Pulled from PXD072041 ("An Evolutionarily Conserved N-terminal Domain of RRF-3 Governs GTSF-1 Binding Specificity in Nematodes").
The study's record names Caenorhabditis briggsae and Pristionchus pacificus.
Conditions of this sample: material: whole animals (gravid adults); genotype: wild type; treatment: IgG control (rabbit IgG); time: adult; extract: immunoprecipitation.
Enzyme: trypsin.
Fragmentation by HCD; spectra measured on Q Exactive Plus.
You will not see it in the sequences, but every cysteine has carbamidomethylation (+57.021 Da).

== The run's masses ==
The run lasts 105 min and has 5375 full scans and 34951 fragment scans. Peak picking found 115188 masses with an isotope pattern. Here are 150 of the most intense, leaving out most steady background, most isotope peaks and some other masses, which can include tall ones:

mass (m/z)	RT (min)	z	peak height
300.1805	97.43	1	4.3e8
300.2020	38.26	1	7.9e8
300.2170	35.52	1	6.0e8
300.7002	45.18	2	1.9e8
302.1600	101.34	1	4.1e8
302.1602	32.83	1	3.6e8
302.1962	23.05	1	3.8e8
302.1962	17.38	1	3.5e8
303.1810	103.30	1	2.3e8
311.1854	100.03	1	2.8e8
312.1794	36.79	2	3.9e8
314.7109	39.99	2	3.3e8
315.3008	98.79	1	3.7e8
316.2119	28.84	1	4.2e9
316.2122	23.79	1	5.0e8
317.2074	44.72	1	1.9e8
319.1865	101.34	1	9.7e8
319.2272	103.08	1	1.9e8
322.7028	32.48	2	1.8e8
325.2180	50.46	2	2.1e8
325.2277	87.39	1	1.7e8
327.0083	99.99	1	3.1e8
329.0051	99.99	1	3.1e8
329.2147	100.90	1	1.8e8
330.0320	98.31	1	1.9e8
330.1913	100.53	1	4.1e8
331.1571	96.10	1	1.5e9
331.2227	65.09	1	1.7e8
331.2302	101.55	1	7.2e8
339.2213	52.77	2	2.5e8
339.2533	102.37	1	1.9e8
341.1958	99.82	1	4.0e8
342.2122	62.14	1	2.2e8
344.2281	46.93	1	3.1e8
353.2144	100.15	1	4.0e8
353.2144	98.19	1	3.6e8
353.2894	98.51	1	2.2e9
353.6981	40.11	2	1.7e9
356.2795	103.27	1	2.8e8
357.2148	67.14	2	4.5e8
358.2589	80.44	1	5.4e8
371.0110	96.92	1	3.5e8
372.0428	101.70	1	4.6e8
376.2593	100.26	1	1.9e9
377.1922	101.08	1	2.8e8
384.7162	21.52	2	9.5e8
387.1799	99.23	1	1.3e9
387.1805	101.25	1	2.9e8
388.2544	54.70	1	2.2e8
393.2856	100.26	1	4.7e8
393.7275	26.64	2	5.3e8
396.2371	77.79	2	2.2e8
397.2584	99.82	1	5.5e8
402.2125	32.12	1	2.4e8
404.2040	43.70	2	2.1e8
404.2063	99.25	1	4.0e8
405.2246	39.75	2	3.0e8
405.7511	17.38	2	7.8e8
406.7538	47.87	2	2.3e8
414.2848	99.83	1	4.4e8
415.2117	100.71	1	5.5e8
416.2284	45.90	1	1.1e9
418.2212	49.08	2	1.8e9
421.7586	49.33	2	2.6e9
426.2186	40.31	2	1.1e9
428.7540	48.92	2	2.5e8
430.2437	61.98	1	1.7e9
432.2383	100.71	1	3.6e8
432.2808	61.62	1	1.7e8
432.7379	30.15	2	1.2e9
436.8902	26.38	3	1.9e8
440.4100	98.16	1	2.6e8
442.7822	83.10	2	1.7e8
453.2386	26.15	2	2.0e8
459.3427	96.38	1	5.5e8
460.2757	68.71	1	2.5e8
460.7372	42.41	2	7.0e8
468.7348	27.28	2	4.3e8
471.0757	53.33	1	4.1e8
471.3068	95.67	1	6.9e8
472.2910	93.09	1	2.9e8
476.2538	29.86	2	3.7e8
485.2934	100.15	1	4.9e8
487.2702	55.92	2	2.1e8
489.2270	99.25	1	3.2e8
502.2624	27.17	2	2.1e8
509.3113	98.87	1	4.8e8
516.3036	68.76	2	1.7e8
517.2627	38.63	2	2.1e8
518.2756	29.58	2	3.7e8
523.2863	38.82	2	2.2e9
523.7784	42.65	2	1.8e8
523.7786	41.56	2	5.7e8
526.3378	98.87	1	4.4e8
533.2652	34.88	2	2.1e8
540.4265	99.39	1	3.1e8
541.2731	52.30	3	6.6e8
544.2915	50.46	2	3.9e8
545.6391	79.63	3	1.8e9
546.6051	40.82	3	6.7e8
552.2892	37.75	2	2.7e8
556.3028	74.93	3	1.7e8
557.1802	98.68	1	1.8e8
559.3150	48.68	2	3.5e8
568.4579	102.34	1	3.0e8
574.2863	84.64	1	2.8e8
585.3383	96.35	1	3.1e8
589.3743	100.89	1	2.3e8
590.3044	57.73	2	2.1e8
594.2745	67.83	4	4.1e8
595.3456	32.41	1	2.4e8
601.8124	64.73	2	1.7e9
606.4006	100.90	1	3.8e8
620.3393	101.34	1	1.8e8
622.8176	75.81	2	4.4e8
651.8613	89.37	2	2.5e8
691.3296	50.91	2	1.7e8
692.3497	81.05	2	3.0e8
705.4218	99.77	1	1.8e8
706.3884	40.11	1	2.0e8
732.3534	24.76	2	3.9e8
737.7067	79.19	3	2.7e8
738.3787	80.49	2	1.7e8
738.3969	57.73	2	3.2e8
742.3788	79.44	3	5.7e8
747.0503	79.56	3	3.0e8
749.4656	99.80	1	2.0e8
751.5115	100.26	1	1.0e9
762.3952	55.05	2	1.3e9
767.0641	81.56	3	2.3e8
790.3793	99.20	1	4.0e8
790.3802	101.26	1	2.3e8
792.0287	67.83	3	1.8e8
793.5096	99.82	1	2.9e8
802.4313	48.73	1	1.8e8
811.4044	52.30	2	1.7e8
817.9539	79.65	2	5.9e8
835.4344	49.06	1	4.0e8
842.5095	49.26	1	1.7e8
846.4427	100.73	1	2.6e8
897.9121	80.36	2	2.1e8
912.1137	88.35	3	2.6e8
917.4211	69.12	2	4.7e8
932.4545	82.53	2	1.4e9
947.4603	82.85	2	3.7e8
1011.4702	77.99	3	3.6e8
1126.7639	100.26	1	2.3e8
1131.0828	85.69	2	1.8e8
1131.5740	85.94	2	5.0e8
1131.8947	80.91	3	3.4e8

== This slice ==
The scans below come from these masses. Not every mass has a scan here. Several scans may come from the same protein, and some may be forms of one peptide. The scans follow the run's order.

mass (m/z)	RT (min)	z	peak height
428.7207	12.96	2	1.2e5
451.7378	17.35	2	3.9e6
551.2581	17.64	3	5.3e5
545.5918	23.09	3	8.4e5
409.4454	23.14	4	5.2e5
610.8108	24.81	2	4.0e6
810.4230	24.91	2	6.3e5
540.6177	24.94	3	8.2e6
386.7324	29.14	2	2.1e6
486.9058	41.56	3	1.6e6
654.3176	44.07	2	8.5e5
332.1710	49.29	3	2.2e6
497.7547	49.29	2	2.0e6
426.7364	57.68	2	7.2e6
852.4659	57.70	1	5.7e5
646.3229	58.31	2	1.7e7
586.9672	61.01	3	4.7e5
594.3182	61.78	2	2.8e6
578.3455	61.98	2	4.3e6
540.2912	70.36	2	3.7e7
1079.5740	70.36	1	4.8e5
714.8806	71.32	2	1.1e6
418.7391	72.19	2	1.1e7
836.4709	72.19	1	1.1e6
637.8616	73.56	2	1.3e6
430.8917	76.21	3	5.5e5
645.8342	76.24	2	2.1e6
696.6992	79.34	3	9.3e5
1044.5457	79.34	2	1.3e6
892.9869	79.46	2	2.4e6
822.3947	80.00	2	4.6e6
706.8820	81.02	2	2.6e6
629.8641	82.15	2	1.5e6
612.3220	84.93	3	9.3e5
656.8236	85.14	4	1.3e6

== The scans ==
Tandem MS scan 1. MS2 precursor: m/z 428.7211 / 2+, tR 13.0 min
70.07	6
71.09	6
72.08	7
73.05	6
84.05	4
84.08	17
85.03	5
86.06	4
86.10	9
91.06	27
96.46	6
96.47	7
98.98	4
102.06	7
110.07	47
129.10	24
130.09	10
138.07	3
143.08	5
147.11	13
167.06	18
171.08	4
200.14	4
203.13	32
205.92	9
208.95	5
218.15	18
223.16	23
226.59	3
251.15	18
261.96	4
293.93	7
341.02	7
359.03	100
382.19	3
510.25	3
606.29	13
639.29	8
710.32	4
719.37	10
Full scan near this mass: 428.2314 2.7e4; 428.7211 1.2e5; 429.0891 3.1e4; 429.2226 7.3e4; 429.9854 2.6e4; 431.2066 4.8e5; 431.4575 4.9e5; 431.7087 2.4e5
Proposed peptide: HIMQEAK (near certain)
Fragment ions: 84.05 immonium E-H2O, 84.08 immonium K-NH3, 86.10 immonium L/I, 102.06 immonium E, 110.07 immonium H, 129.10 y1-H2O, 130.09 y1-NH3, 147.11 y1, 200.14 y2-H2O, 218.15 y2, 223.16 a2, 251.15 b2, 382.19 b3, 510.25 b4, 606.29 y5, 639.29 b5, 710.32 b6, 719.37 y6

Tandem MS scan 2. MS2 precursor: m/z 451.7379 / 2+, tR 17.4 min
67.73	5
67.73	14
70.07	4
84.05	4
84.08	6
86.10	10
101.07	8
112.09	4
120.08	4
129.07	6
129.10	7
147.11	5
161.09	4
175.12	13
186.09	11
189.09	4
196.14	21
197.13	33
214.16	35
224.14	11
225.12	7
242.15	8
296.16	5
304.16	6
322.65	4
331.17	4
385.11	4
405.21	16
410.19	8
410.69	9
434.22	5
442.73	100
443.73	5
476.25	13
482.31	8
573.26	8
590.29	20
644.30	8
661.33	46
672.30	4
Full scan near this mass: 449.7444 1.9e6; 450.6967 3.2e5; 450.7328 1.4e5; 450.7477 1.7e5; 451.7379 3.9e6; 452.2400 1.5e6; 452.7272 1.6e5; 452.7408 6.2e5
Proposed peptide: QIANATER (near certain)
Fragment ions: 84.05 immonium E-H2O, 86.10 immonium L/I, 101.07 a1, 112.09 immonium R-NH3, 175.12 y1, 186.09 AN internal, 214.16 a2, 224.14 b2-H2O, 225.12 b2-NH3, 242.15 b2, 296.16 b3-NH3, 304.16 y2, 322.65 y6-NH3++, 331.17 y6++, 405.21 y3, 442.73 precursor-H2O++, 476.25 y4, 573.26 y5-NH3, 590.29 y5, 644.30 y6-NH3, 661.33 y6

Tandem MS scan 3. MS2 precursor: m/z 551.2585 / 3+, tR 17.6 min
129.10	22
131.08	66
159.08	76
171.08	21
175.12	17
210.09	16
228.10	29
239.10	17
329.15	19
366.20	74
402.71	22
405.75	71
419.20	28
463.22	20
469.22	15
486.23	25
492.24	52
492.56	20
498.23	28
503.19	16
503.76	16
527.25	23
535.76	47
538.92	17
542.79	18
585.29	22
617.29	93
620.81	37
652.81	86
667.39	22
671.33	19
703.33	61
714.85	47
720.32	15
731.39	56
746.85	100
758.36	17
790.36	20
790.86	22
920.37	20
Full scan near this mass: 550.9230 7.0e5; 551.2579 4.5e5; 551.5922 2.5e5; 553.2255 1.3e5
Proposed peptide: ASSTAYSHDPSKPM[+15.9949]R picked at isotope +1 (likely); ASSTAYSHDPSKP[+15.9949]MR picked at isotope +1 (long shot)
Too few site-determining ions to place the modification firmly.
Fragment ions (first sequence): 131.08 a2, 159.08 b2, 175.12 y1, 228.10 b3-H2O, 329.15 b4-H2O, 366.20 y6++, 419.20 y3, 469.22 y12+++, 492.24 y8++, 498.23 y13+++, 503.19 YSHD internal, 503.76 y9-CH4SO++, 527.25 y9-NH3++, 535.76 y9++, 585.29 y10-CH4SO++, 617.29 y10++, 620.81 y11-CH4SO++, 652.81 y11++, 667.39 y6-CH4SO, 671.33 y12-CH4SO++, 703.33 y12++, 714.85 y13-CH4SO++, 731.39 y6, 746.85 y13++, 758.36 y14-CH4SO++, 790.36 y14++, 790.86 y14++ iso1, 920.37 b9

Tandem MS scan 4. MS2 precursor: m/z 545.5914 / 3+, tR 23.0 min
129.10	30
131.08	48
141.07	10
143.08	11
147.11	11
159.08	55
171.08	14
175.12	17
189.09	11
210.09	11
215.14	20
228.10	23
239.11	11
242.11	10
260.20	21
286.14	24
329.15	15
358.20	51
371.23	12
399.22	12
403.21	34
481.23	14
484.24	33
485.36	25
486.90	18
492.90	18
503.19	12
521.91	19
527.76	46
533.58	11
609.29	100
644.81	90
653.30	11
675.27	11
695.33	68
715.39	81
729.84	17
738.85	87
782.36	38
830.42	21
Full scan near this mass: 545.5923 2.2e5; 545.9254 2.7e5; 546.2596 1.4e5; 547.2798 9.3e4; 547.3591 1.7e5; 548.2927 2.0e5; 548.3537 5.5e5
Proposed peptide: ASSTAYSHDPSKPMR (near certain)
Fragment ions: 131.08 a2, 141.07 b2-H2O, 159.08 b2, 171.08 ST-H2O internal, 175.12 y1, 189.09 ST internal, 228.10 b3-H2O, 329.15 b4-H2O, 358.20 y6++, 403.21 y3, 484.24 y8++, 492.90 y13+++, 503.19 YSHD internal, 521.91 y14+++, 527.76 y9++, 609.29 y10++, 644.81 y11++, 695.33 y12++, 715.39 y6, 729.84 y13-H2O++, 738.85 y13++, 782.36 y14++, 830.42 y7

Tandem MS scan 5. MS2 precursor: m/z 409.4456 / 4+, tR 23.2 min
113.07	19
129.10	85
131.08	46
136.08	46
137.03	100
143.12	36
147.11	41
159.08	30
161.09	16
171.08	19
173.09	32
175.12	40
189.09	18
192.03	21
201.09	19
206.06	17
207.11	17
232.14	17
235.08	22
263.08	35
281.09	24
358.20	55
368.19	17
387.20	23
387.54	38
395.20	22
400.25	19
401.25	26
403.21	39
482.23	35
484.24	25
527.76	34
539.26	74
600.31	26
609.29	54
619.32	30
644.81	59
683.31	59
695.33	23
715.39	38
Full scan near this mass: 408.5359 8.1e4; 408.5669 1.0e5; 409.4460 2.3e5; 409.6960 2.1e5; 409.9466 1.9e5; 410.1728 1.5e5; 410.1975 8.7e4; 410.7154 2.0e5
Same neutral mass as scan 4, in a different charge state and at about the same time. Shared peaks include scan 4's y3, y6, y6++, y8++, y9++, y10++, y11++ and y12++.
Proposed peptide: ASSTAYSHDPSKPMR (near certain)
Fragment ions: 131.08 a2, 136.08 immonium Y, 159.08 b2, 175.12 y1, 358.20 y6++, 403.21 y3, 484.24 y8++, 527.76 y9++, 609.29 y10++, 644.81 y11++, 695.33 y12++, 715.39 y6

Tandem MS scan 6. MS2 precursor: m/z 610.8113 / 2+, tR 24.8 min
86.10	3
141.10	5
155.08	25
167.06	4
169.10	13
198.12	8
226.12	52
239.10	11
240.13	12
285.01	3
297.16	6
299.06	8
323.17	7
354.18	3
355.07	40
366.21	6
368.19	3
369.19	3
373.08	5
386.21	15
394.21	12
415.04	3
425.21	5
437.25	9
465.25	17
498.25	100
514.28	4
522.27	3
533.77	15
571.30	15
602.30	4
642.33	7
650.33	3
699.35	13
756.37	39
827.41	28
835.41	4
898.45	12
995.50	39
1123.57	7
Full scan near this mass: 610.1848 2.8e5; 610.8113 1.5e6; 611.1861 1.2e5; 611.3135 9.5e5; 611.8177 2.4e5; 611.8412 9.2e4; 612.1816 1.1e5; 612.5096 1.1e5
Proposed peptide: PGAPAAGGAGGAPGGR (near certain)
Fragment ions: 141.10 AP-CO internal, 155.08 b2, 169.10 AP internal, 198.12 a3, 226.12 b3, 240.13 APA internal, 297.16 GAPA internal, 323.17 b4, 354.18 PAAGG internal, 366.21 a5, 369.19 y4-NH3, 386.21 y4, 394.21 b5, 425.21 PAAGGA internal, 437.25 a6, 465.25 b6, 498.25 y13++, 514.28 y6, 522.27 b7, 533.77 y14++, 571.30 y7, 642.33 y8, 650.33 b9, 699.35 y9, 756.37 y10, 827.41 y11, 835.41 b12, 898.45 y12, 995.50 y13, 1123.57 y15

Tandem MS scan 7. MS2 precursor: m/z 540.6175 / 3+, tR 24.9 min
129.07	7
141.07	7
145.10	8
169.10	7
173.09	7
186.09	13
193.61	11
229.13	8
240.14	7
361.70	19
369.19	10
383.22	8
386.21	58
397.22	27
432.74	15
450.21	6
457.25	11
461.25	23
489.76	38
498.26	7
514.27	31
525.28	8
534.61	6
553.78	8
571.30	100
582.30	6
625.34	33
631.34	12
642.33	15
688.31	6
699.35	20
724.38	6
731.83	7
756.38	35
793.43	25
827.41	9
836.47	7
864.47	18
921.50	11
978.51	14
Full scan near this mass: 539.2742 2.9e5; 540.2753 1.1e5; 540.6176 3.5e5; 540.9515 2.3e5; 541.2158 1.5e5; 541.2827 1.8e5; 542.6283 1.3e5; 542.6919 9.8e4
Compared with scan 6, the neutral mass is about 399.22 Da heavier. The peaks in common include scan 6's y4, y6, y7, y8, y9, y10, y11 and y13++. Shifted by that mass: that scan's b3 to 625.34 (b7 here), b5 to 793.43 (b9 here), b6 to 864.47 (b10 here), b7 to 921.50 (b11 here).
Proposed peptide: TAARPGAPAAGGAGGAPGGR (near certain)
Fragment ions: 129.07 GA internal, 145.10 a2, 169.10 AP internal, 173.09 b2, 186.09 AGG internal, 193.61 y4++, 229.13 y5++, 240.14 APA internal, 361.70 b8++, 369.19 y4-NH3, 386.21 y4, 397.22 b9++, 432.74 b10++, 457.25 y5, 461.25 b11++, 489.76 b12++, 498.26 y13++, 514.27 y6, 525.28 b13++, 534.61 precursor-H2O+++, 553.78 b14++, 571.30 y7, 582.30 b15++, 625.34 b7, 642.33 y8, 699.35 y9, 724.38 y18++, 756.38 y10, 793.43 b9, 827.41 y11, 864.47 b10, 921.50 b11, 978.51 b12

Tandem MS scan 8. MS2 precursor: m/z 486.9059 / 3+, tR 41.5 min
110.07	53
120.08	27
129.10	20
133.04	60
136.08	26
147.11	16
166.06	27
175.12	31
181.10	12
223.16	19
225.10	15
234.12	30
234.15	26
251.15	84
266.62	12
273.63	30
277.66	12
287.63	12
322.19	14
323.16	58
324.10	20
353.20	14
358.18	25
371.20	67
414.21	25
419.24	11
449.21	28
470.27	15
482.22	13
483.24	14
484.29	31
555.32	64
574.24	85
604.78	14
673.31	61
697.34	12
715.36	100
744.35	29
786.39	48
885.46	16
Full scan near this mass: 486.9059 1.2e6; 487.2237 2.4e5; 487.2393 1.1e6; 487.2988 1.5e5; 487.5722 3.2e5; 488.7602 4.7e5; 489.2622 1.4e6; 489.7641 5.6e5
Proposed peptide: LHYCVACAIHSK (near certain)
Fragment ions: 110.07 immonium H, 129.10 y1-H2O, 133.04 immonium C(cam), 136.08 immonium Y, 147.11 y1, 223.16 a2, 225.10 HS internal, 234.15 y2, 251.15 b2, 287.63 b4++, 322.19 AIH internal, 324.10 YC internal, 353.20 y3-H2O, 358.18 y6++, 371.20 y3, 414.21 b3, 449.21 y11+++, 482.22 CAIH internal, 484.29 y4, 555.32 y5, 574.24 b4, 604.78 y10++, 673.31 b5, 697.34 y6-H2O, 715.36 y6, 744.35 b6, 786.39 y7, 885.46 y8

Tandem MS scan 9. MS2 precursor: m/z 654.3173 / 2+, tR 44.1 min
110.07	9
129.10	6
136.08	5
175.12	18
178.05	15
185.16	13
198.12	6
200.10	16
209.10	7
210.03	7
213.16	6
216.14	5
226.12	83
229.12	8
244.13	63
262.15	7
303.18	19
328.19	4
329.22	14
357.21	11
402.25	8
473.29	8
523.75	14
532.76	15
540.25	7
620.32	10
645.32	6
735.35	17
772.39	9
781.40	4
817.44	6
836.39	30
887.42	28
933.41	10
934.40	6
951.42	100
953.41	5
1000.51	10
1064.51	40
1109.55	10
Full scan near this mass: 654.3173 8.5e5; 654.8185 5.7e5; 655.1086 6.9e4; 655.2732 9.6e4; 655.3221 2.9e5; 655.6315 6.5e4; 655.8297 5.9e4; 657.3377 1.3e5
Proposed peptide: GSVIDTDM[+15.9949]AVQR (near certain)
Fragment ions: 175.12 y1, 185.16 VI-CO internal, 213.16 VI internal, 216.14 a3, 226.12 b3-H2O, 229.12 ID internal, 244.13 b3, 303.18 y2, 328.19 VID internal, 329.22 a4, 357.21 b4, 402.25 y3, 473.29 y4, 523.75 y9-H2O++, 532.76 y9++, 620.32 y5, 735.35 y6, 772.39 y7-CH4SO, 836.39 y7, 887.42 y8-CH4SO, 933.41 y8-H2O, 934.40 y8-NH3, 951.42 y8, 1000.51 y9-CH4SO, 1064.51 y9

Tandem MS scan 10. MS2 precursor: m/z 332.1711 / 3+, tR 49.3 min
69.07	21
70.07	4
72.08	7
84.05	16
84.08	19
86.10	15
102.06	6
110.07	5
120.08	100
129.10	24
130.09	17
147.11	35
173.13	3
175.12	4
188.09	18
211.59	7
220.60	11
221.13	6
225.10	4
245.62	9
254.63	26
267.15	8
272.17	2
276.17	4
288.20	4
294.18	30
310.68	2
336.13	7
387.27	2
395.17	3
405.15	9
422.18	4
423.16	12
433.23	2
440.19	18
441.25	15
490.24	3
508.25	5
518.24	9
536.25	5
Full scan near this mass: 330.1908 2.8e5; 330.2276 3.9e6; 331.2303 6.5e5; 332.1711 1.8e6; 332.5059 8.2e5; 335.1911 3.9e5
Proposed peptide: ESHSIFFK (near certain)
Fragment ions: 84.05 immonium E-H2O, 84.08 immonium K-NH3, 86.10 immonium L/I, 102.06 a1, 110.07 immonium H, 120.08 immonium F, 129.10 y1-H2O, 130.09 y1-NH3, 147.11 y1, 221.13 y3++, 225.10 SH internal, 276.17 y2-H2O, 294.18 y2, 336.13 b3-H2O, 423.16 b4-H2O, 433.23 y7++, 441.25 y3, 536.25 b5-H2O

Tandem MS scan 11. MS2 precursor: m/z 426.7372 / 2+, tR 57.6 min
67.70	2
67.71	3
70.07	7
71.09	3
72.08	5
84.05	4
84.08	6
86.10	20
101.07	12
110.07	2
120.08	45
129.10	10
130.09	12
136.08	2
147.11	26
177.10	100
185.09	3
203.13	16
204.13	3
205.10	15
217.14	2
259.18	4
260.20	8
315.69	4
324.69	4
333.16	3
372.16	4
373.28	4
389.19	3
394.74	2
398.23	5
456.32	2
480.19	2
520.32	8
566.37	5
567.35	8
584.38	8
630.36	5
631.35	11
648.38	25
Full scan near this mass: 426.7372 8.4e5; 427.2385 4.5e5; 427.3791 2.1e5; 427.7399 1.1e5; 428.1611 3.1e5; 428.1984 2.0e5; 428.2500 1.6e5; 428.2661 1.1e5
Proposed peptide: GFQM[+15.9949]ILK (near certain)
Fragment ions: 84.05 immonium Q-NH3, 84.08 immonium K-NH3, 86.10 immonium L/I, 101.07 immonium Q, 120.08 immonium F, 129.10 y1-H2O, 130.09 y1-NH3, 147.11 y1, 177.10 a2, 205.10 b2, 260.20 y2, 324.69 y5++, 333.16 b3, 373.28 y3, 389.19 QM[+15.9949]I internal, 394.74 precursor-CH4SO++, 398.23 y6++, 456.32 y4-CH4SO, 480.19 b4, 520.32 y4, 584.38 y5-CH4SO, 631.35 y5-NH3, 648.38 y5

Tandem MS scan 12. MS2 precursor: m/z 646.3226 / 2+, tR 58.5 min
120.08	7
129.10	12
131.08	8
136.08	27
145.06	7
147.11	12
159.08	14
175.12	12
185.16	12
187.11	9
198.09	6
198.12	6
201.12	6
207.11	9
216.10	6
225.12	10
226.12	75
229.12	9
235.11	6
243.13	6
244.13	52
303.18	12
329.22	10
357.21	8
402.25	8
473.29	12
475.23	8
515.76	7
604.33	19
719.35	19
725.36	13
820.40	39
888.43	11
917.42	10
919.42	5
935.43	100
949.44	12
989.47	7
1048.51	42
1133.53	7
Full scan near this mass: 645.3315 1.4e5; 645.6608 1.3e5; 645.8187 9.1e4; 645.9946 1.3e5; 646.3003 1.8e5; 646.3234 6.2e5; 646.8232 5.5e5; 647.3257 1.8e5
Relative to scan 9, the neutral mass is about 15.99 Da lighter. The peaks in common include that scan's b3, b4, y1, y2, y3 and y4. Shifted by that mass: scan 9's y5 to 604.33, y6 to 719.35, y7 to 820.40, y8 to 935.43, y9 to 1048.51.
Proposed peptide: GSVIDTDMAVQR (near certain)
Fragment ions: 145.06 b2, 175.12 y1, 187.11 SV internal, 201.12 ID-CO internal, 226.12 b3-H2O, 229.12 ID internal, 244.13 b3, 303.18 y2, 329.22 a4, 357.21 b4, 402.25 y3, 473.29 y4, 515.76 y9-H2O++, 604.33 y5, 719.35 y6, 820.40 y7, 917.42 y8-H2O, 935.43 y8, 1048.51 y9

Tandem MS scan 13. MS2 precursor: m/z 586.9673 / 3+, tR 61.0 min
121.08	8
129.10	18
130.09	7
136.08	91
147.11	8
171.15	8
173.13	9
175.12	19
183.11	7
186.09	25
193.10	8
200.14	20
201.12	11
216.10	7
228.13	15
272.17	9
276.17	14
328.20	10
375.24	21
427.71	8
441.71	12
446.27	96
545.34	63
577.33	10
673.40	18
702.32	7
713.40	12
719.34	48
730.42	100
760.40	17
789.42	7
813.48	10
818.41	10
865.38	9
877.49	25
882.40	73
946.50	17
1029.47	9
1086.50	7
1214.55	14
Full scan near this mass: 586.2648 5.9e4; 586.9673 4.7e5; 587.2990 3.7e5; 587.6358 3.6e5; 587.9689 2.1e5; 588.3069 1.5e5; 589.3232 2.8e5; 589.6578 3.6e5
Proposed peptide: KVM[+15.9949]ETNYFGQVAVTR (near certain)
Fragment ions: 136.08 immonium Y, 173.13 VT-CO internal, 175.12 y1, 183.11 VT-H2O internal, 186.09 GQ internal, 200.14 QV-CO internal, 201.12 VT internal, 216.10 TN internal, 228.13 QV internal, 276.17 y2, 328.20 y6-H2O++, 375.24 y3, 441.71 b7++, 446.27 y4, 545.34 y5, 673.40 y6, 702.32 b6-NH3, 713.40 y7-NH3, 719.34 b6, 730.42 y7, 818.41 b7-CH4SO, 865.38 b7-NH3, 877.49 y8, 882.40 b7, 1029.47 b8, 1086.50 b9, 1214.55 b10

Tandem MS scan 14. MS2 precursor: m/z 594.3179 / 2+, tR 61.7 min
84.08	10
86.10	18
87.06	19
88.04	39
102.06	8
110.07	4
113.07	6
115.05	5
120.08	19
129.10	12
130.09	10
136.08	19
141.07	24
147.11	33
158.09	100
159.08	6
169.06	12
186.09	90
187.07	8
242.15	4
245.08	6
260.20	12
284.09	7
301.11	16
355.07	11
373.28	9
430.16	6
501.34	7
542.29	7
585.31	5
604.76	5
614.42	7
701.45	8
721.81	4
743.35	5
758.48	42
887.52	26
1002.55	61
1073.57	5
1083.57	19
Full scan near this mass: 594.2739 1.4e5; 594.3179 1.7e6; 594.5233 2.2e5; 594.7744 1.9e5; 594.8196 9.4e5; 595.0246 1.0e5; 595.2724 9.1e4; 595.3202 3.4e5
Proposed peptide: NADEGSLQLIK (near certain)
Fragment ions: 84.08 immonium K-NH3, 86.10 immonium L/I, 87.06 a1, 88.04 immonium D, 102.06 immonium E, 129.10 y1-H2O, 130.09 y1-NH3, 147.11 y1, 158.09 a2, 159.08 AD-CO internal, 169.06 b2-NH3, 186.09 b2, 187.07 AD internal, 242.15 LQ internal, 245.08 DE internal, 260.20 y2, 284.09 b3-NH3, 301.11 b3, 373.28 y3, 430.16 b4, 501.34 y4, 585.31 precursor-H2O++, 614.42 y5, 701.45 y6, 758.48 y7, 887.52 y8, 1002.55 y9

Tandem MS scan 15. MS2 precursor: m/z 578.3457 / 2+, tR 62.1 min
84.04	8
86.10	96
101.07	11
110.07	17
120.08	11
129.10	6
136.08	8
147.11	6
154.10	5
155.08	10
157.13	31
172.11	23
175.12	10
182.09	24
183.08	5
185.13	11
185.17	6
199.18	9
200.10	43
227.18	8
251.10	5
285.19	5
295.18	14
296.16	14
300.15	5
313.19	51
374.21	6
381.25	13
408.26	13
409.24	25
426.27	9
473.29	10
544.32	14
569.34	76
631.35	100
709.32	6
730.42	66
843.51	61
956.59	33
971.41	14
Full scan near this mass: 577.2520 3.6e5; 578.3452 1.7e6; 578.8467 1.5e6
Proposed peptide: QAILVSAVQAR (near certain)
Fragment ions: 84.04 immonium Q-NH3, 86.10 immonium L/I, 101.07 a1, 157.13 AI-CO internal, 172.11 a2, 175.12 y1, 182.09 b2-H2O, 183.08 b2-NH3, 185.13 AI internal, 199.18 IL-CO internal, 200.10 b2, 227.18 IL internal, 285.19 a3, 295.18 b3-H2O, 296.16 b3-NH3, 313.19 b3, 374.21 y3, 408.26 b4-H2O, 409.24 b4-NH3, 426.27 b4, 473.29 y4, 544.32 y5, 569.34 precursor-H2O++, 631.35 y6, 730.42 y7, 843.51 y8, 956.59 y9

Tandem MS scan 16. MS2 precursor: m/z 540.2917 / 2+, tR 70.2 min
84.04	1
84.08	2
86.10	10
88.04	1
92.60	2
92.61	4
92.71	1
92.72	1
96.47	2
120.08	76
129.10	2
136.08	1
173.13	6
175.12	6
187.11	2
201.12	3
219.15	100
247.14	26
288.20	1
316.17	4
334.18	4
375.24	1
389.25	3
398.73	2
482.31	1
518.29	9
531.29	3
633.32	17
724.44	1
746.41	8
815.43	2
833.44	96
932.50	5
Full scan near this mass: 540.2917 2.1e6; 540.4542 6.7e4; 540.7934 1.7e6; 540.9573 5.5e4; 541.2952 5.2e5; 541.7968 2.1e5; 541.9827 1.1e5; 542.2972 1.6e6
Proposed peptide: FVSLDETIR (near certain)
Fragment ions: 84.04 immonium E-H2O, 86.10 immonium L/I, 88.04 immonium D, 120.08 immonium F, 173.13 SL-CO internal, 175.12 y1, 187.11 VS internal, 201.12 SL internal, 219.15 a2, 247.14 b2, 288.20 y2, 316.17 b3-H2O, 334.18 b3, 389.25 y3, 518.29 y4, 531.29 precursor-H2O++, 633.32 y5, 746.41 y6, 815.43 y7-H2O, 833.44 y7, 932.50 y8

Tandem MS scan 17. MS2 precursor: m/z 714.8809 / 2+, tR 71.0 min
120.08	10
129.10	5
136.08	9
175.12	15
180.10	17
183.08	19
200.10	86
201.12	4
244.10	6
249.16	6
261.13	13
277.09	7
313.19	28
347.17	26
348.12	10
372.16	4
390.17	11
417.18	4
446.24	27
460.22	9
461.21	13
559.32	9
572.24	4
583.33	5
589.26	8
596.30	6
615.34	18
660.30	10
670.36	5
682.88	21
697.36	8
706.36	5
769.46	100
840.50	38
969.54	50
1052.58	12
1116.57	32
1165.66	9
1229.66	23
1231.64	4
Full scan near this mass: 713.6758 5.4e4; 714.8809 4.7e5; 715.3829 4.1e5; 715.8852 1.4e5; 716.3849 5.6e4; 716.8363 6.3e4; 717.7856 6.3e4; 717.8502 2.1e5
Proposed peptide: AQLM[+15.9949]EAPLIVGDR (near certain)
Fragment ions: 175.12 y1, 183.08 b2-NH3, 200.10 b2, 261.13 LM[+15.9949] internal, 277.09 M[+15.9949]E internal, 313.19 b3, 347.17 y3, 348.12 M[+15.9949]EA internal, 372.16 LM[+15.9949]E-H2O internal, 390.17 LM[+15.9949]E internal, 446.24 y4, 460.22 b4, 461.21 LM[+15.9949]EA internal, 559.32 y5, 572.24 b5-NH3, 589.26 b5, 596.30 b6-CH4SO, 615.34 y11++, 660.30 b6, 670.36 y12-H2O++, 682.88 precursor-CH4SO++, 706.36 precursor-NH3++, 769.46 y7, 840.50 y8, 969.54 y9, 1052.58 y10-CH4SO, 1116.57 y10, 1165.66 y11-CH4SO, 1229.66 y11

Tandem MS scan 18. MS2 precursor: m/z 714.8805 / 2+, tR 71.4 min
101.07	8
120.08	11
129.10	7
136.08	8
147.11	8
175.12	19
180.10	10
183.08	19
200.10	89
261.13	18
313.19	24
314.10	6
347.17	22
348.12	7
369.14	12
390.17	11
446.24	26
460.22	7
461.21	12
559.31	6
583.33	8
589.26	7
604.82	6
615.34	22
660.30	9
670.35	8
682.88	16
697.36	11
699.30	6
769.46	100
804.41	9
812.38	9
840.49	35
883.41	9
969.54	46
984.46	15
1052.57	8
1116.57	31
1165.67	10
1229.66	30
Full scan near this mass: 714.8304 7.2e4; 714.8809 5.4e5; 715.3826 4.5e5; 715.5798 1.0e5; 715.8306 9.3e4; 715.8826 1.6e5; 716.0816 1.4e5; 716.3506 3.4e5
The same precursor as scan 17 and at about the same time. Recurring here: that scan's y3, y4, y7, y8, y9, y10, y11 and y11++.
Proposed peptide: AQLM[+15.9949]EAPLIVGDR (near certain)
Fragment ions: 101.07 immonium Q, 175.12 y1, 183.08 b2-NH3, 200.10 b2, 261.13 LM[+15.9949] internal, 313.19 b3, 347.17 y3, 348.12 M[+15.9949]EA internal, 390.17 LM[+15.9949]E internal, 446.24 y4, 460.22 b4, 461.21 LM[+15.9949]EA internal, 583.33 y11-CH4SO++, 589.26 b5, 615.34 y11++, 660.30 b6, 670.35 y12-H2O++, 682.88 precursor-CH4SO++, 769.46 y7, 840.49 y8, 969.54 y9, 1116.57 y10, 1229.66 y11

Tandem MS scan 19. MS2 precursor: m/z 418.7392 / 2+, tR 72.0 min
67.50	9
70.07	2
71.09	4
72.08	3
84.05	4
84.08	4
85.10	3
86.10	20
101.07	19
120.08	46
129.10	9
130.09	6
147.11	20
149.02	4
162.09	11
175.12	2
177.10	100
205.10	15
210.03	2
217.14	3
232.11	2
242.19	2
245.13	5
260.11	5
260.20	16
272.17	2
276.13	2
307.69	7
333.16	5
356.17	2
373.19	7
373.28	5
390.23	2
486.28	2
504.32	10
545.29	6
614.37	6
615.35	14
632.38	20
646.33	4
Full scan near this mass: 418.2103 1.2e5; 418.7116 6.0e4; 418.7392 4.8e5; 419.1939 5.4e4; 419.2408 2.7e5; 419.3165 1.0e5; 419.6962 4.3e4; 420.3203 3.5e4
Against scan 11, the neutral mass is about 16.00 Da lighter. The peaks in common include scan 11's b2, b3, y1, y2 and y3. Shifted by that mass, divided by the ion's charge: that scan's y4 to 504.32, y5 to 632.38, y6++ to 390.23.
Proposed peptide: GFQMILK (near certain)
Fragment ions: 84.05 immonium Q-NH3, 84.08 immonium K-NH3, 86.10 immonium L/I, 101.07 immonium Q, 120.08 immonium F, 129.10 y1-H2O, 130.09 y1-NH3, 147.11 y1, 177.10 a2, 205.10 b2, 217.14 MI-CO internal, 232.11 QM-CO internal, 242.19 y2-H2O, 245.13 MI internal, 260.11 QM internal, 260.20 y2, 276.13 FQ internal, 333.16 b3, 373.19 QMI internal, 373.28 y3, 390.23 y6++, 486.28 QMIL internal, 504.32 y4, 615.35 y5-NH3, 632.38 y5

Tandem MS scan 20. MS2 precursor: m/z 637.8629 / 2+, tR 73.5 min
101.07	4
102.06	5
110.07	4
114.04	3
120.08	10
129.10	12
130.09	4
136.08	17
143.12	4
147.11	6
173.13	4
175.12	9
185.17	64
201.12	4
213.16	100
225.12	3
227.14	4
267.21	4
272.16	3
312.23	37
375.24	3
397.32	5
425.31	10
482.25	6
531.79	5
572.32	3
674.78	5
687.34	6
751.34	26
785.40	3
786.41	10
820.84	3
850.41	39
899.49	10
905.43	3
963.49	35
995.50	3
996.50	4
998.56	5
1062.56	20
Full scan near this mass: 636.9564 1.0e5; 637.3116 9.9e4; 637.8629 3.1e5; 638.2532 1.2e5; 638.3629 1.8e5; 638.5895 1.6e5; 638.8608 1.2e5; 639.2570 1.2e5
Proposed peptide: VLVLVDNM[+15.9949]SIR (near certain)
Fragment ions: 173.13 SI-CO internal, 175.12 y1, 185.17 a2, 201.12 SI internal, 213.16 b2, 312.23 b3, 375.24 y3, 397.32 a4, 425.31 b4, 482.25 y8++, 531.79 y9++, 572.32 y5-CH4SO, 687.34 y6-CH4SO, 751.34 y6, 786.41 y7-CH4SO, 850.41 y7, 899.49 y8-CH4SO, 963.49 y8, 998.56 y9-CH4SO, 1062.56 y9

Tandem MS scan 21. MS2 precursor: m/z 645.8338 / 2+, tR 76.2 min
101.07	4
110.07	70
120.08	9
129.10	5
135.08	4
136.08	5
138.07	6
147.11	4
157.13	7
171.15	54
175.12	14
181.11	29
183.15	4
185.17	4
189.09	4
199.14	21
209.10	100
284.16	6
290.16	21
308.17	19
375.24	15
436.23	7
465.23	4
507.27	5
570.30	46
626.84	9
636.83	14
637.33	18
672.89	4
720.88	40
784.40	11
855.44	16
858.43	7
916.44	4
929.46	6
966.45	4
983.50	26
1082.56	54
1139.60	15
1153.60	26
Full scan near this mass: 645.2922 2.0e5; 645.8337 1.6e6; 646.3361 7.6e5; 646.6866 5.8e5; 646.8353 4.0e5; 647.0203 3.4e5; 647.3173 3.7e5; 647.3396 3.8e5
Proposed peptide: HAVQAFFDSLR (near certain)
Fragment ions: 101.07 immonium Q, 110.07 immonium H, 120.08 immonium F, 175.12 y1, 181.11 a2, 209.10 b2, 290.16 b3-H2O, 308.17 b3, 375.24 y3, 436.23 b4, 507.27 b5, 636.83 precursor-H2O++, 637.33 y5, 784.40 y6, 855.44 y7, 916.44 b8, 983.50 y8, 1082.56 y9, 1153.60 y10

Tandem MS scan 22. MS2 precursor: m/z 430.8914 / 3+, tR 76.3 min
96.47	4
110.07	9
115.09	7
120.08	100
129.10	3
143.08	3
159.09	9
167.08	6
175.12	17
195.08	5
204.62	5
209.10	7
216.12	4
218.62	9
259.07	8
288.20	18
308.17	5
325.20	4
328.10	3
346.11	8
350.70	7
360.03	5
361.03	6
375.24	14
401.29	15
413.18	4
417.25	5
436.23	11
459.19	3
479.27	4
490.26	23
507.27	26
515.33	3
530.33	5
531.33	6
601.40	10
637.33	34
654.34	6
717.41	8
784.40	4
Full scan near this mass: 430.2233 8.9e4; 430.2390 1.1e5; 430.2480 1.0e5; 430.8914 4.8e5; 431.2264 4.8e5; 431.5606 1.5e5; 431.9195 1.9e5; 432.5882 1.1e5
Same neutral mass as scan 21, at another charge and at about the same time. The peaks in common include that scan's b2, b3, b4, b5, y1, y3, y5 and y6.
Proposed peptide: HAVQAFFDSLR (near certain)
Fragment ions: 110.07 immonium H, 120.08 immonium F, 175.12 y1, 209.10 b2, 218.62 b4++, 288.20 y2, 308.17 b3, 375.24 y3, 436.23 b4, 479.27 a5, 490.26 y4, 507.27 b5, 637.33 y5, 654.34 b6, 784.40 y6

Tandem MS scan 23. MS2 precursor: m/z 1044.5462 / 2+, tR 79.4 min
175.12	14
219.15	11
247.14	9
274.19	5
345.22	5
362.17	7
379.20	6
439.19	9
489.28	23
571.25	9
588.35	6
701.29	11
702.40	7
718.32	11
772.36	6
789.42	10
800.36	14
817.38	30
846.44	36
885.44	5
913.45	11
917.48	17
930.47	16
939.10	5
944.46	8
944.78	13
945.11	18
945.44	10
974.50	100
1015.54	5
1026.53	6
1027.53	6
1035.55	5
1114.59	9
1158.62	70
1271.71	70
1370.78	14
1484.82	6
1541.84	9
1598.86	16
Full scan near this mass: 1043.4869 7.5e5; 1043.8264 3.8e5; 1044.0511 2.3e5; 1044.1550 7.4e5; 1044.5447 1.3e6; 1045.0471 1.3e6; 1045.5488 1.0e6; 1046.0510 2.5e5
Proposed peptide: FVDQGGNVLLAGAGSNVGSAVR (near certain)
Fragment ions: 175.12 y1, 219.15 a2, 247.14 b2, 274.19 y2, 345.22 y3, 362.17 b3, 489.28 y5, 588.35 y6, 701.29 b7-NH3, 702.40 y7, 718.32 b7, 789.42 y8, 800.36 b8-NH3, 817.38 b8, 846.44 y9, 913.45 b9-NH3, 917.48 y10, 930.47 b9, 974.50 y11, 1026.53 b10-NH3, 1027.53 y12-H2O, 1035.55 precursor-H2O++, 1114.59 b11, 1158.62 y13, 1271.71 y14, 1370.78 y15, 1484.82 y16, 1541.84 y17, 1598.86 y18

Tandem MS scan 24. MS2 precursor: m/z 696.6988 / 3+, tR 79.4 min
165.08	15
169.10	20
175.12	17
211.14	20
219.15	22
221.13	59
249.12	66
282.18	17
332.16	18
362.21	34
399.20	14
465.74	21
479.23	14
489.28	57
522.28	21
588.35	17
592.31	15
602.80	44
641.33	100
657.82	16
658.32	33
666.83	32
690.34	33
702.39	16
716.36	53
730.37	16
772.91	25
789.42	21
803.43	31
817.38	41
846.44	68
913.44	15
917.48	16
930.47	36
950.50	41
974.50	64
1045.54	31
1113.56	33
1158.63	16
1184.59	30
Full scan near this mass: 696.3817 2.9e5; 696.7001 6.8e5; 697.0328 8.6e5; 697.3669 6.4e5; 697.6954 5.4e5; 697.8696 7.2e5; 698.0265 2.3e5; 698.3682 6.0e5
The same neutral mass as scan 23, in a different charge state and at about the same time. Shared peaks include that scan's y5, y6, y7, y8, y9, y10, y11 and y13.
Proposed peptide: FVDQGGNVLLAGAGSNVGSAVR (near certain)
Fragment ions: 175.12 y1, 219.15 a2, 489.28 y5, 588.35 y6, 702.39 y7, 789.42 y8, 817.38 b8, 846.44 y9, 913.44 b9-NH3, 917.48 y10, 930.47 b9, 974.50 y11, 1045.54 y12, 1158.63 y13

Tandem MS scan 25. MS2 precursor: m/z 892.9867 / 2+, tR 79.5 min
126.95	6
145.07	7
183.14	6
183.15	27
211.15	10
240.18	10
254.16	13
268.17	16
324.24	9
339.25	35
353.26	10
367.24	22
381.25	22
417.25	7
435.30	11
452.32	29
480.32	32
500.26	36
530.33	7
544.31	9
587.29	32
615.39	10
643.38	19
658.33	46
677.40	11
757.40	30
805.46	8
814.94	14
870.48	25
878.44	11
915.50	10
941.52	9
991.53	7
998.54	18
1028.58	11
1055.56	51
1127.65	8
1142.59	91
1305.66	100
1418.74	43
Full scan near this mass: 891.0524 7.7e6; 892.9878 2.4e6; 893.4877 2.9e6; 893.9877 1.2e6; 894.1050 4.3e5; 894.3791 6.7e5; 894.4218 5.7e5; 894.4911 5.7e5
Proposed peptide: VGPILYSGGALVASPNNR (near certain)
Fragment ions: 381.25 GPIL internal, 452.32 a5, 480.32 b5, 500.26 y4, 587.29 y5, 615.39 a6, 643.38 b6, 658.33 y6, 757.40 y7, 814.94 y16++, 870.48 y8, 915.50 b10, 941.52 y9, 998.54 y10, 1028.58 b11, 1055.56 y11, 1127.65 b12, 1142.59 y12, 1305.66 y13, 1418.74 y14

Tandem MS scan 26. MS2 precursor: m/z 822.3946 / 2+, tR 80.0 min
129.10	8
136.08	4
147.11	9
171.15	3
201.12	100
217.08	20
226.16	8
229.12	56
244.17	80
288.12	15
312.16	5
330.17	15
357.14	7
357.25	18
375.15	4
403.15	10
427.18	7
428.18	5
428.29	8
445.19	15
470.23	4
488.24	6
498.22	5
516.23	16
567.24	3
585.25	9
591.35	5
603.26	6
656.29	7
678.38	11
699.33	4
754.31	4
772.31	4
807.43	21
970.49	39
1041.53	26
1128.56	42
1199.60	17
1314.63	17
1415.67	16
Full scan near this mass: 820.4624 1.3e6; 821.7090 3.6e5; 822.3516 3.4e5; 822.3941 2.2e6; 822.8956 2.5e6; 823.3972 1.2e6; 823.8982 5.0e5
Proposed peptide: DITDASAYESYALPK (near certain)
Fragment ions: 129.10 y1-H2O, 136.08 immonium Y, 147.11 y1, 201.12 a2, 217.08 TD internal, 226.16 y2-H2O, 229.12 b2, 244.17 y2, 288.12 TDA internal, 312.16 b3-H2O, 330.17 b3, 357.25 y3, 375.15 TDAS internal, 427.18 b4-H2O, 428.29 y4, 445.19 b4, 488.24 a5, 498.22 b5-H2O, 516.23 b5, 585.25 b6-H2O, 591.35 y5, 603.26 b6, 656.29 b7-H2O, 678.38 y6, 699.33 y13-H2O++, 807.43 y7, 970.49 y8, 1041.53 y9, 1128.56 y10, 1199.60 y11, 1314.63 y12, 1415.67 y13

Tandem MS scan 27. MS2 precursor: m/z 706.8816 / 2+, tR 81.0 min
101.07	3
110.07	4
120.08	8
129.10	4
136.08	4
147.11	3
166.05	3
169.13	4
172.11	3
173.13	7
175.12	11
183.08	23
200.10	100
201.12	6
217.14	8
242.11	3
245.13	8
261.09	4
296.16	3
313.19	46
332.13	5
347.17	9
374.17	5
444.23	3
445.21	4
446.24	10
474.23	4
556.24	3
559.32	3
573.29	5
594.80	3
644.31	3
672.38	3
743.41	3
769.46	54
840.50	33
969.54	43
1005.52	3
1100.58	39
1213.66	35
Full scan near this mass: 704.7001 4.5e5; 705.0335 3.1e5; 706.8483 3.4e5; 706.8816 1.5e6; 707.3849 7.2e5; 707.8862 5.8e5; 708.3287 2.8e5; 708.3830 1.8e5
Relative to scan 18, this peptide measures about 16.00 Da lighter. The peaks in common include that scan's b2, b3, y1, y3, y4, y7, y8 and y9. Moved by the same mass: scan 18's b4 to 444.23, b6 to 644.31, y10 to 1100.58, y11 to 1213.66.
Proposed peptide: AQLMEAPLIVGDR (near certain)
Fragment ions: 101.07 immonium Q, 172.11 a2, 175.12 y1, 183.08 b2-NH3, 200.10 b2, 217.14 LM-CO internal, 245.13 LM internal, 261.09 ME internal, 296.16 b3-NH3, 313.19 b3, 332.13 MEA internal, 347.17 y3, 374.17 LME internal, 444.23 b4, 445.21 LMEA internal, 446.24 y4, 556.24 b5-NH3, 559.32 y5, 644.31 b6, 769.46 y7, 840.50 y8, 969.54 y9, 1100.58 y10, 1213.66 y11

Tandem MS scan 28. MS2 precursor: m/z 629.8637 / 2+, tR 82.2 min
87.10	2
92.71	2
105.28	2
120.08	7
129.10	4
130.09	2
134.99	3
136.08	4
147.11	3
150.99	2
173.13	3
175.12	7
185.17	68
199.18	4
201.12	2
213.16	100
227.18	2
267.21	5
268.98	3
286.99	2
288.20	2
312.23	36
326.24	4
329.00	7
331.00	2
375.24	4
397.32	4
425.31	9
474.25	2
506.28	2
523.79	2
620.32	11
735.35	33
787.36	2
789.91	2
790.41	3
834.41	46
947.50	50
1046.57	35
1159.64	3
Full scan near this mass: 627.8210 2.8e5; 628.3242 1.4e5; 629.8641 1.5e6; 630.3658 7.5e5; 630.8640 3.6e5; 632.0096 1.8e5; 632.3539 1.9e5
Against scan 20, the neutral mass is about 16.00 Da lighter. The peaks in common include that scan's b2, b3, b4, y1 and y3. Moved by the same mass, divided by the ion's charge: that scan's y6 to 735.35, y7 to 834.41, y8 to 947.50, y8++ to 474.25, y9 to 1046.57.
Proposed peptide: VLVLVDNMSIR (near certain)
Fragment ions: 173.13 SI-CO internal, 175.12 y1, 185.17 a2, 201.12 SI internal, 213.16 b2, 288.20 y2, 312.23 b3, 326.24 LVL internal, 375.24 y3, 397.32 a4, 425.31 b4, 474.25 y8++, 506.28 y4, 523.79 y9++, 620.32 y5, 735.35 y6, 834.41 y7, 947.50 y8, 1046.57 y9

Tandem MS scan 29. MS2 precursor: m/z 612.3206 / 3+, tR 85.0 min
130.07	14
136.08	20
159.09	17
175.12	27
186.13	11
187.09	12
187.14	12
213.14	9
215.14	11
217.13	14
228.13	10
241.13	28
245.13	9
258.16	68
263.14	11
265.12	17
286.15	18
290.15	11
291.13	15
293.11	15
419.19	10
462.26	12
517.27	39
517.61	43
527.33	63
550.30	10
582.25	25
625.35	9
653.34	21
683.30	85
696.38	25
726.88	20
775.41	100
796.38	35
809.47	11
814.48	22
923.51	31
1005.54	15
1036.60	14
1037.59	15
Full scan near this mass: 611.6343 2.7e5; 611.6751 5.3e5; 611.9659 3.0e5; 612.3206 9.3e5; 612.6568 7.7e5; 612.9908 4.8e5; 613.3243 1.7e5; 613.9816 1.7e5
Proposed peptide: WVPFDGKDVQLEFVR (very likely)
Fragment ions: 159.09 immonium W, 175.12 y1, 258.16 a2, 286.15 b2, 517.27 y13+++, 517.61 y13+++ iso1, 550.30 y4, 653.34 y11++, 726.88 y12++, 775.41 y13++, 1005.54 y8
Probably mixed in: FGHLGIAINLITYEDR/3 at m/z 611.33, with 290.15 y2, 419.19 y3, 582.25 y4, 625.35 b6, 683.30 y5, 696.38 b7, 796.38 y6, 809.47 b8, 923.51 b9, 1036.60 b10

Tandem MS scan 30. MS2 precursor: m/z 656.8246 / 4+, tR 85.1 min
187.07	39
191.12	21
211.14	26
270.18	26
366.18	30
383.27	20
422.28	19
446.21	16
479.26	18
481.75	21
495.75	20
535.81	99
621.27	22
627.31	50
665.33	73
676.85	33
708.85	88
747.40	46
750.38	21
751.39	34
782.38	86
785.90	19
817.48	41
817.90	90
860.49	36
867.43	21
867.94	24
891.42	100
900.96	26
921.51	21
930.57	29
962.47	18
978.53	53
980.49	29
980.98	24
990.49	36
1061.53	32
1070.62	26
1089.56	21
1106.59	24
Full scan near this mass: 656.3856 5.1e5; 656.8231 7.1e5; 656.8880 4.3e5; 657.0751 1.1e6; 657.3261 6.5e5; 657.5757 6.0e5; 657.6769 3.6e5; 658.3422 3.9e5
Proposed peptide: GELDHLPEVAFYM[+15.9949]QGGIDDVFKK (near certain)
Fragment ions: 187.07 b2, 211.14 LP internal, 366.18 LDH internal, 422.28 y3, 446.21 b8++, 479.26 LDHL internal, 495.75 b9++, 627.31 y11++, 665.33 b6, 676.85 y12-CH4SO++, 708.85 y12++, 750.38 y13-CH4SO++, 751.39 y6, 782.38 y13++, 785.90 y14-CH4SO++, 817.90 y14++, 867.43 y15++, 867.94 y15++ iso1, 891.42 b8, 921.51 y8, 978.53 y9, 990.49 b9, 1061.53 b10, 1089.56 y10-NH3, 1106.59 y10

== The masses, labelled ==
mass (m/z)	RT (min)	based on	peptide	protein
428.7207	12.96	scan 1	HIMQEAK	Ketoreductase domain-containing protein (A0A8R1Z853)
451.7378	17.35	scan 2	QIANATER	Ketoreductase domain-containing protein (A0A8R1Z853)
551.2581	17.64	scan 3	ASSTAYSHDPSKPM[+15.9949]R picked at isotope +1 (site uncertain)	Dolichyl-diphosphooligosaccharide--protein glycosyltransferase 48 kDa subunit (A0A2A6D3I9)
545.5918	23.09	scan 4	ASSTAYSHDPSKPMR	Dolichyl-diphosphooligosaccharide--protein glycosyltransferase 48 kDa subunit (A0A2A6D3I9)
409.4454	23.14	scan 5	ASSTAYSHDPSKPMR	Dolichyl-diphosphooligosaccharide--protein glycosyltransferase 48 kDa subunit (A0A2A6D3I9)
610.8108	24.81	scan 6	PGAPAAGGAGGAPGGR	40S ribosomal protein S26 (A0A8R1UEB4)
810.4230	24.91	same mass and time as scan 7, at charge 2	TAARPGAPAAGGAGGAPGGR	40S ribosomal protein S26 (A0A8R1UEB4)
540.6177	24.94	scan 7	TAARPGAPAAGGAGGAPGGR	40S ribosomal protein S26 (A0A8R1UEB4)
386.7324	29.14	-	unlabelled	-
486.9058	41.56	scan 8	LHYCVACAIHSK	40S ribosomal protein S26 (A0A8R1UEB4)
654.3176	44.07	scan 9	GSVIDTDM[+15.9949]AVQR	Ketoreductase domain-containing protein (A0A8R1Z853)
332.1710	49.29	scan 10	ESHSIFFK	Dolichyl-diphosphooligosaccharide--protein glycosyltransferase 48 kDa subunit (A0A2A6D3I9)
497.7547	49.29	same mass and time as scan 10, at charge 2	ESHSIFFK	Dolichyl-diphosphooligosaccharide--protein glycosyltransferase 48 kDa subunit (A0A2A6D3I9)
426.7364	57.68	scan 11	GFQM[+15.9949]ILK	ATP synthase subunit beta (A0A454Y6G0)
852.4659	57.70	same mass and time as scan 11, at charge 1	GFQM[+15.9949]ILK	ATP synthase subunit beta (A0A454Y6G0)
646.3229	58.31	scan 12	GSVIDTDMAVQR	Ketoreductase domain-containing protein (A0A8R1Z853)
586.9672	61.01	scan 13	KVM[+15.9949]ETNYFGQVAVTR	Ketoreductase domain-containing protein (A0A8R1Z853)
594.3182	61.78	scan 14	NADEGSLQLIK	Dolichyl-diphosphooligosaccharide--protein glycosyltransferase 48 kDa subunit (A0A2A6D3I9)
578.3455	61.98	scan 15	QAILVSAVQAR	Dolichyl-diphosphooligosaccharide--protein glycosyltransferase 48 kDa subunit (A0A2A6D3I9)
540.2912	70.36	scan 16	FVSLDETIR	ATP synthase subunit beta (A0A454Y6G0)
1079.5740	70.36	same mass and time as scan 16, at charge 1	FVSLDETIR	ATP synthase subunit beta (A0A454Y6G0)
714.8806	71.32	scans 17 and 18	AQLM[+15.9949]EAPLIVGDR	Dolichyl-diphosphooligosaccharide--protein glycosyltransferase 48 kDa subunit (A0A2A6D3I9)
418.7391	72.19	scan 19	GFQMILK	ATP synthase subunit beta (A0A454Y6G0)
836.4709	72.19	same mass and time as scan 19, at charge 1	GFQMILK	ATP synthase subunit beta (A0A454Y6G0)
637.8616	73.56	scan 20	VLVLVDNM[+15.9949]SIR	Dolichyl-diphosphooligosaccharide--protein glycosyltransferase 48 kDa subunit (A0A2A6D3I9)
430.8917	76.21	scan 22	HAVQAFFDSLR	Ketoreductase domain-containing protein (A0A8R1Z853)
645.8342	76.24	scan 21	HAVQAFFDSLR	Ketoreductase domain-containing protein (A0A8R1Z853)
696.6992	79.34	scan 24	FVDQGGNVLLAGAGSNVGSAVR	Dolichyl-diphosphooligosaccharide--protein glycosyltransferase 48 kDa subunit (A0A2A6D3I9)
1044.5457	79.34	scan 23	FVDQGGNVLLAGAGSNVGSAVR	Dolichyl-diphosphooligosaccharide--protein glycosyltransferase 48 kDa subunit (A0A2A6D3I9)
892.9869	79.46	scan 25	VGPILYSGGALVASPNNR	Dolichyl-diphosphooligosaccharide--protein glycosyltransferase 48 kDa subunit (A0A2A6D3I9)
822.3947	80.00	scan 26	DITDASAYESYALPK	40S ribosomal protein S26 (A0A8R1UEB4)
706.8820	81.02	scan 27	AQLMEAPLIVGDR	Dolichyl-diphosphooligosaccharide--protein glycosyltransferase 48 kDa subunit (A0A2A6D3I9)
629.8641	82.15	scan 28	VLVLVDNMSIR	Dolichyl-diphosphooligosaccharide--protein glycosyltransferase 48 kDa subunit (A0A2A6D3I9)
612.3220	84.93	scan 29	WVPFDGKDVQLEFVR	Dolichyl-diphosphooligosaccharide--protein glycosyltransferase 48 kDa subunit (A0A2A6D3I9)
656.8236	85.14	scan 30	GELDHLPEVAFYM[+15.9949]QGGIDDVFKK	ATP synthase subunit beta (A0A454Y6G0)

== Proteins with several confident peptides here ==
- Scans 1, 2, 9, 12, 13, 21 and 22: 5 peptides of Ketoreductase domain-containing protein (WBGene00304618, A0A8R1Z853, Pristionchus pacificus). These scans cover residues 136-162, 197-207, 259-266 and 300-306 of its 311 residues.
- Scans 3, 4, 5, 10, 14, 15, 17, 18, 20, 23, 24, 25, 27, 28 and 29: 9 peptides of Dolichyl-diphosphooligosaccharide--protein glycosyltransferase 48 kDa subunit (WBGene00112368, A0A2A6D3I9, Pristionchus pacificus). These scans cover residues 724-742, 755-765, 796-817, 855-867, 870-887, 895-909, 918-928 and 1028-1042 of its 1145 residues.
- Scans 6, 7, 8 and 26: 4 peptides of 40S ribosomal protein S26 (WBGene00112646, A0A8R1UEB4, Pristionchus pacificus). These scans cover residues 52-66, 71-82 and 105-124 of its 125 residues.
- Scans 11, 16, 19 and 30: 3 peptides of ATP synthase subunit beta (WBGene00272447, A0A454Y6G0, Pristionchus pacificus). These scans cover residues 490-528 of its 537 residues.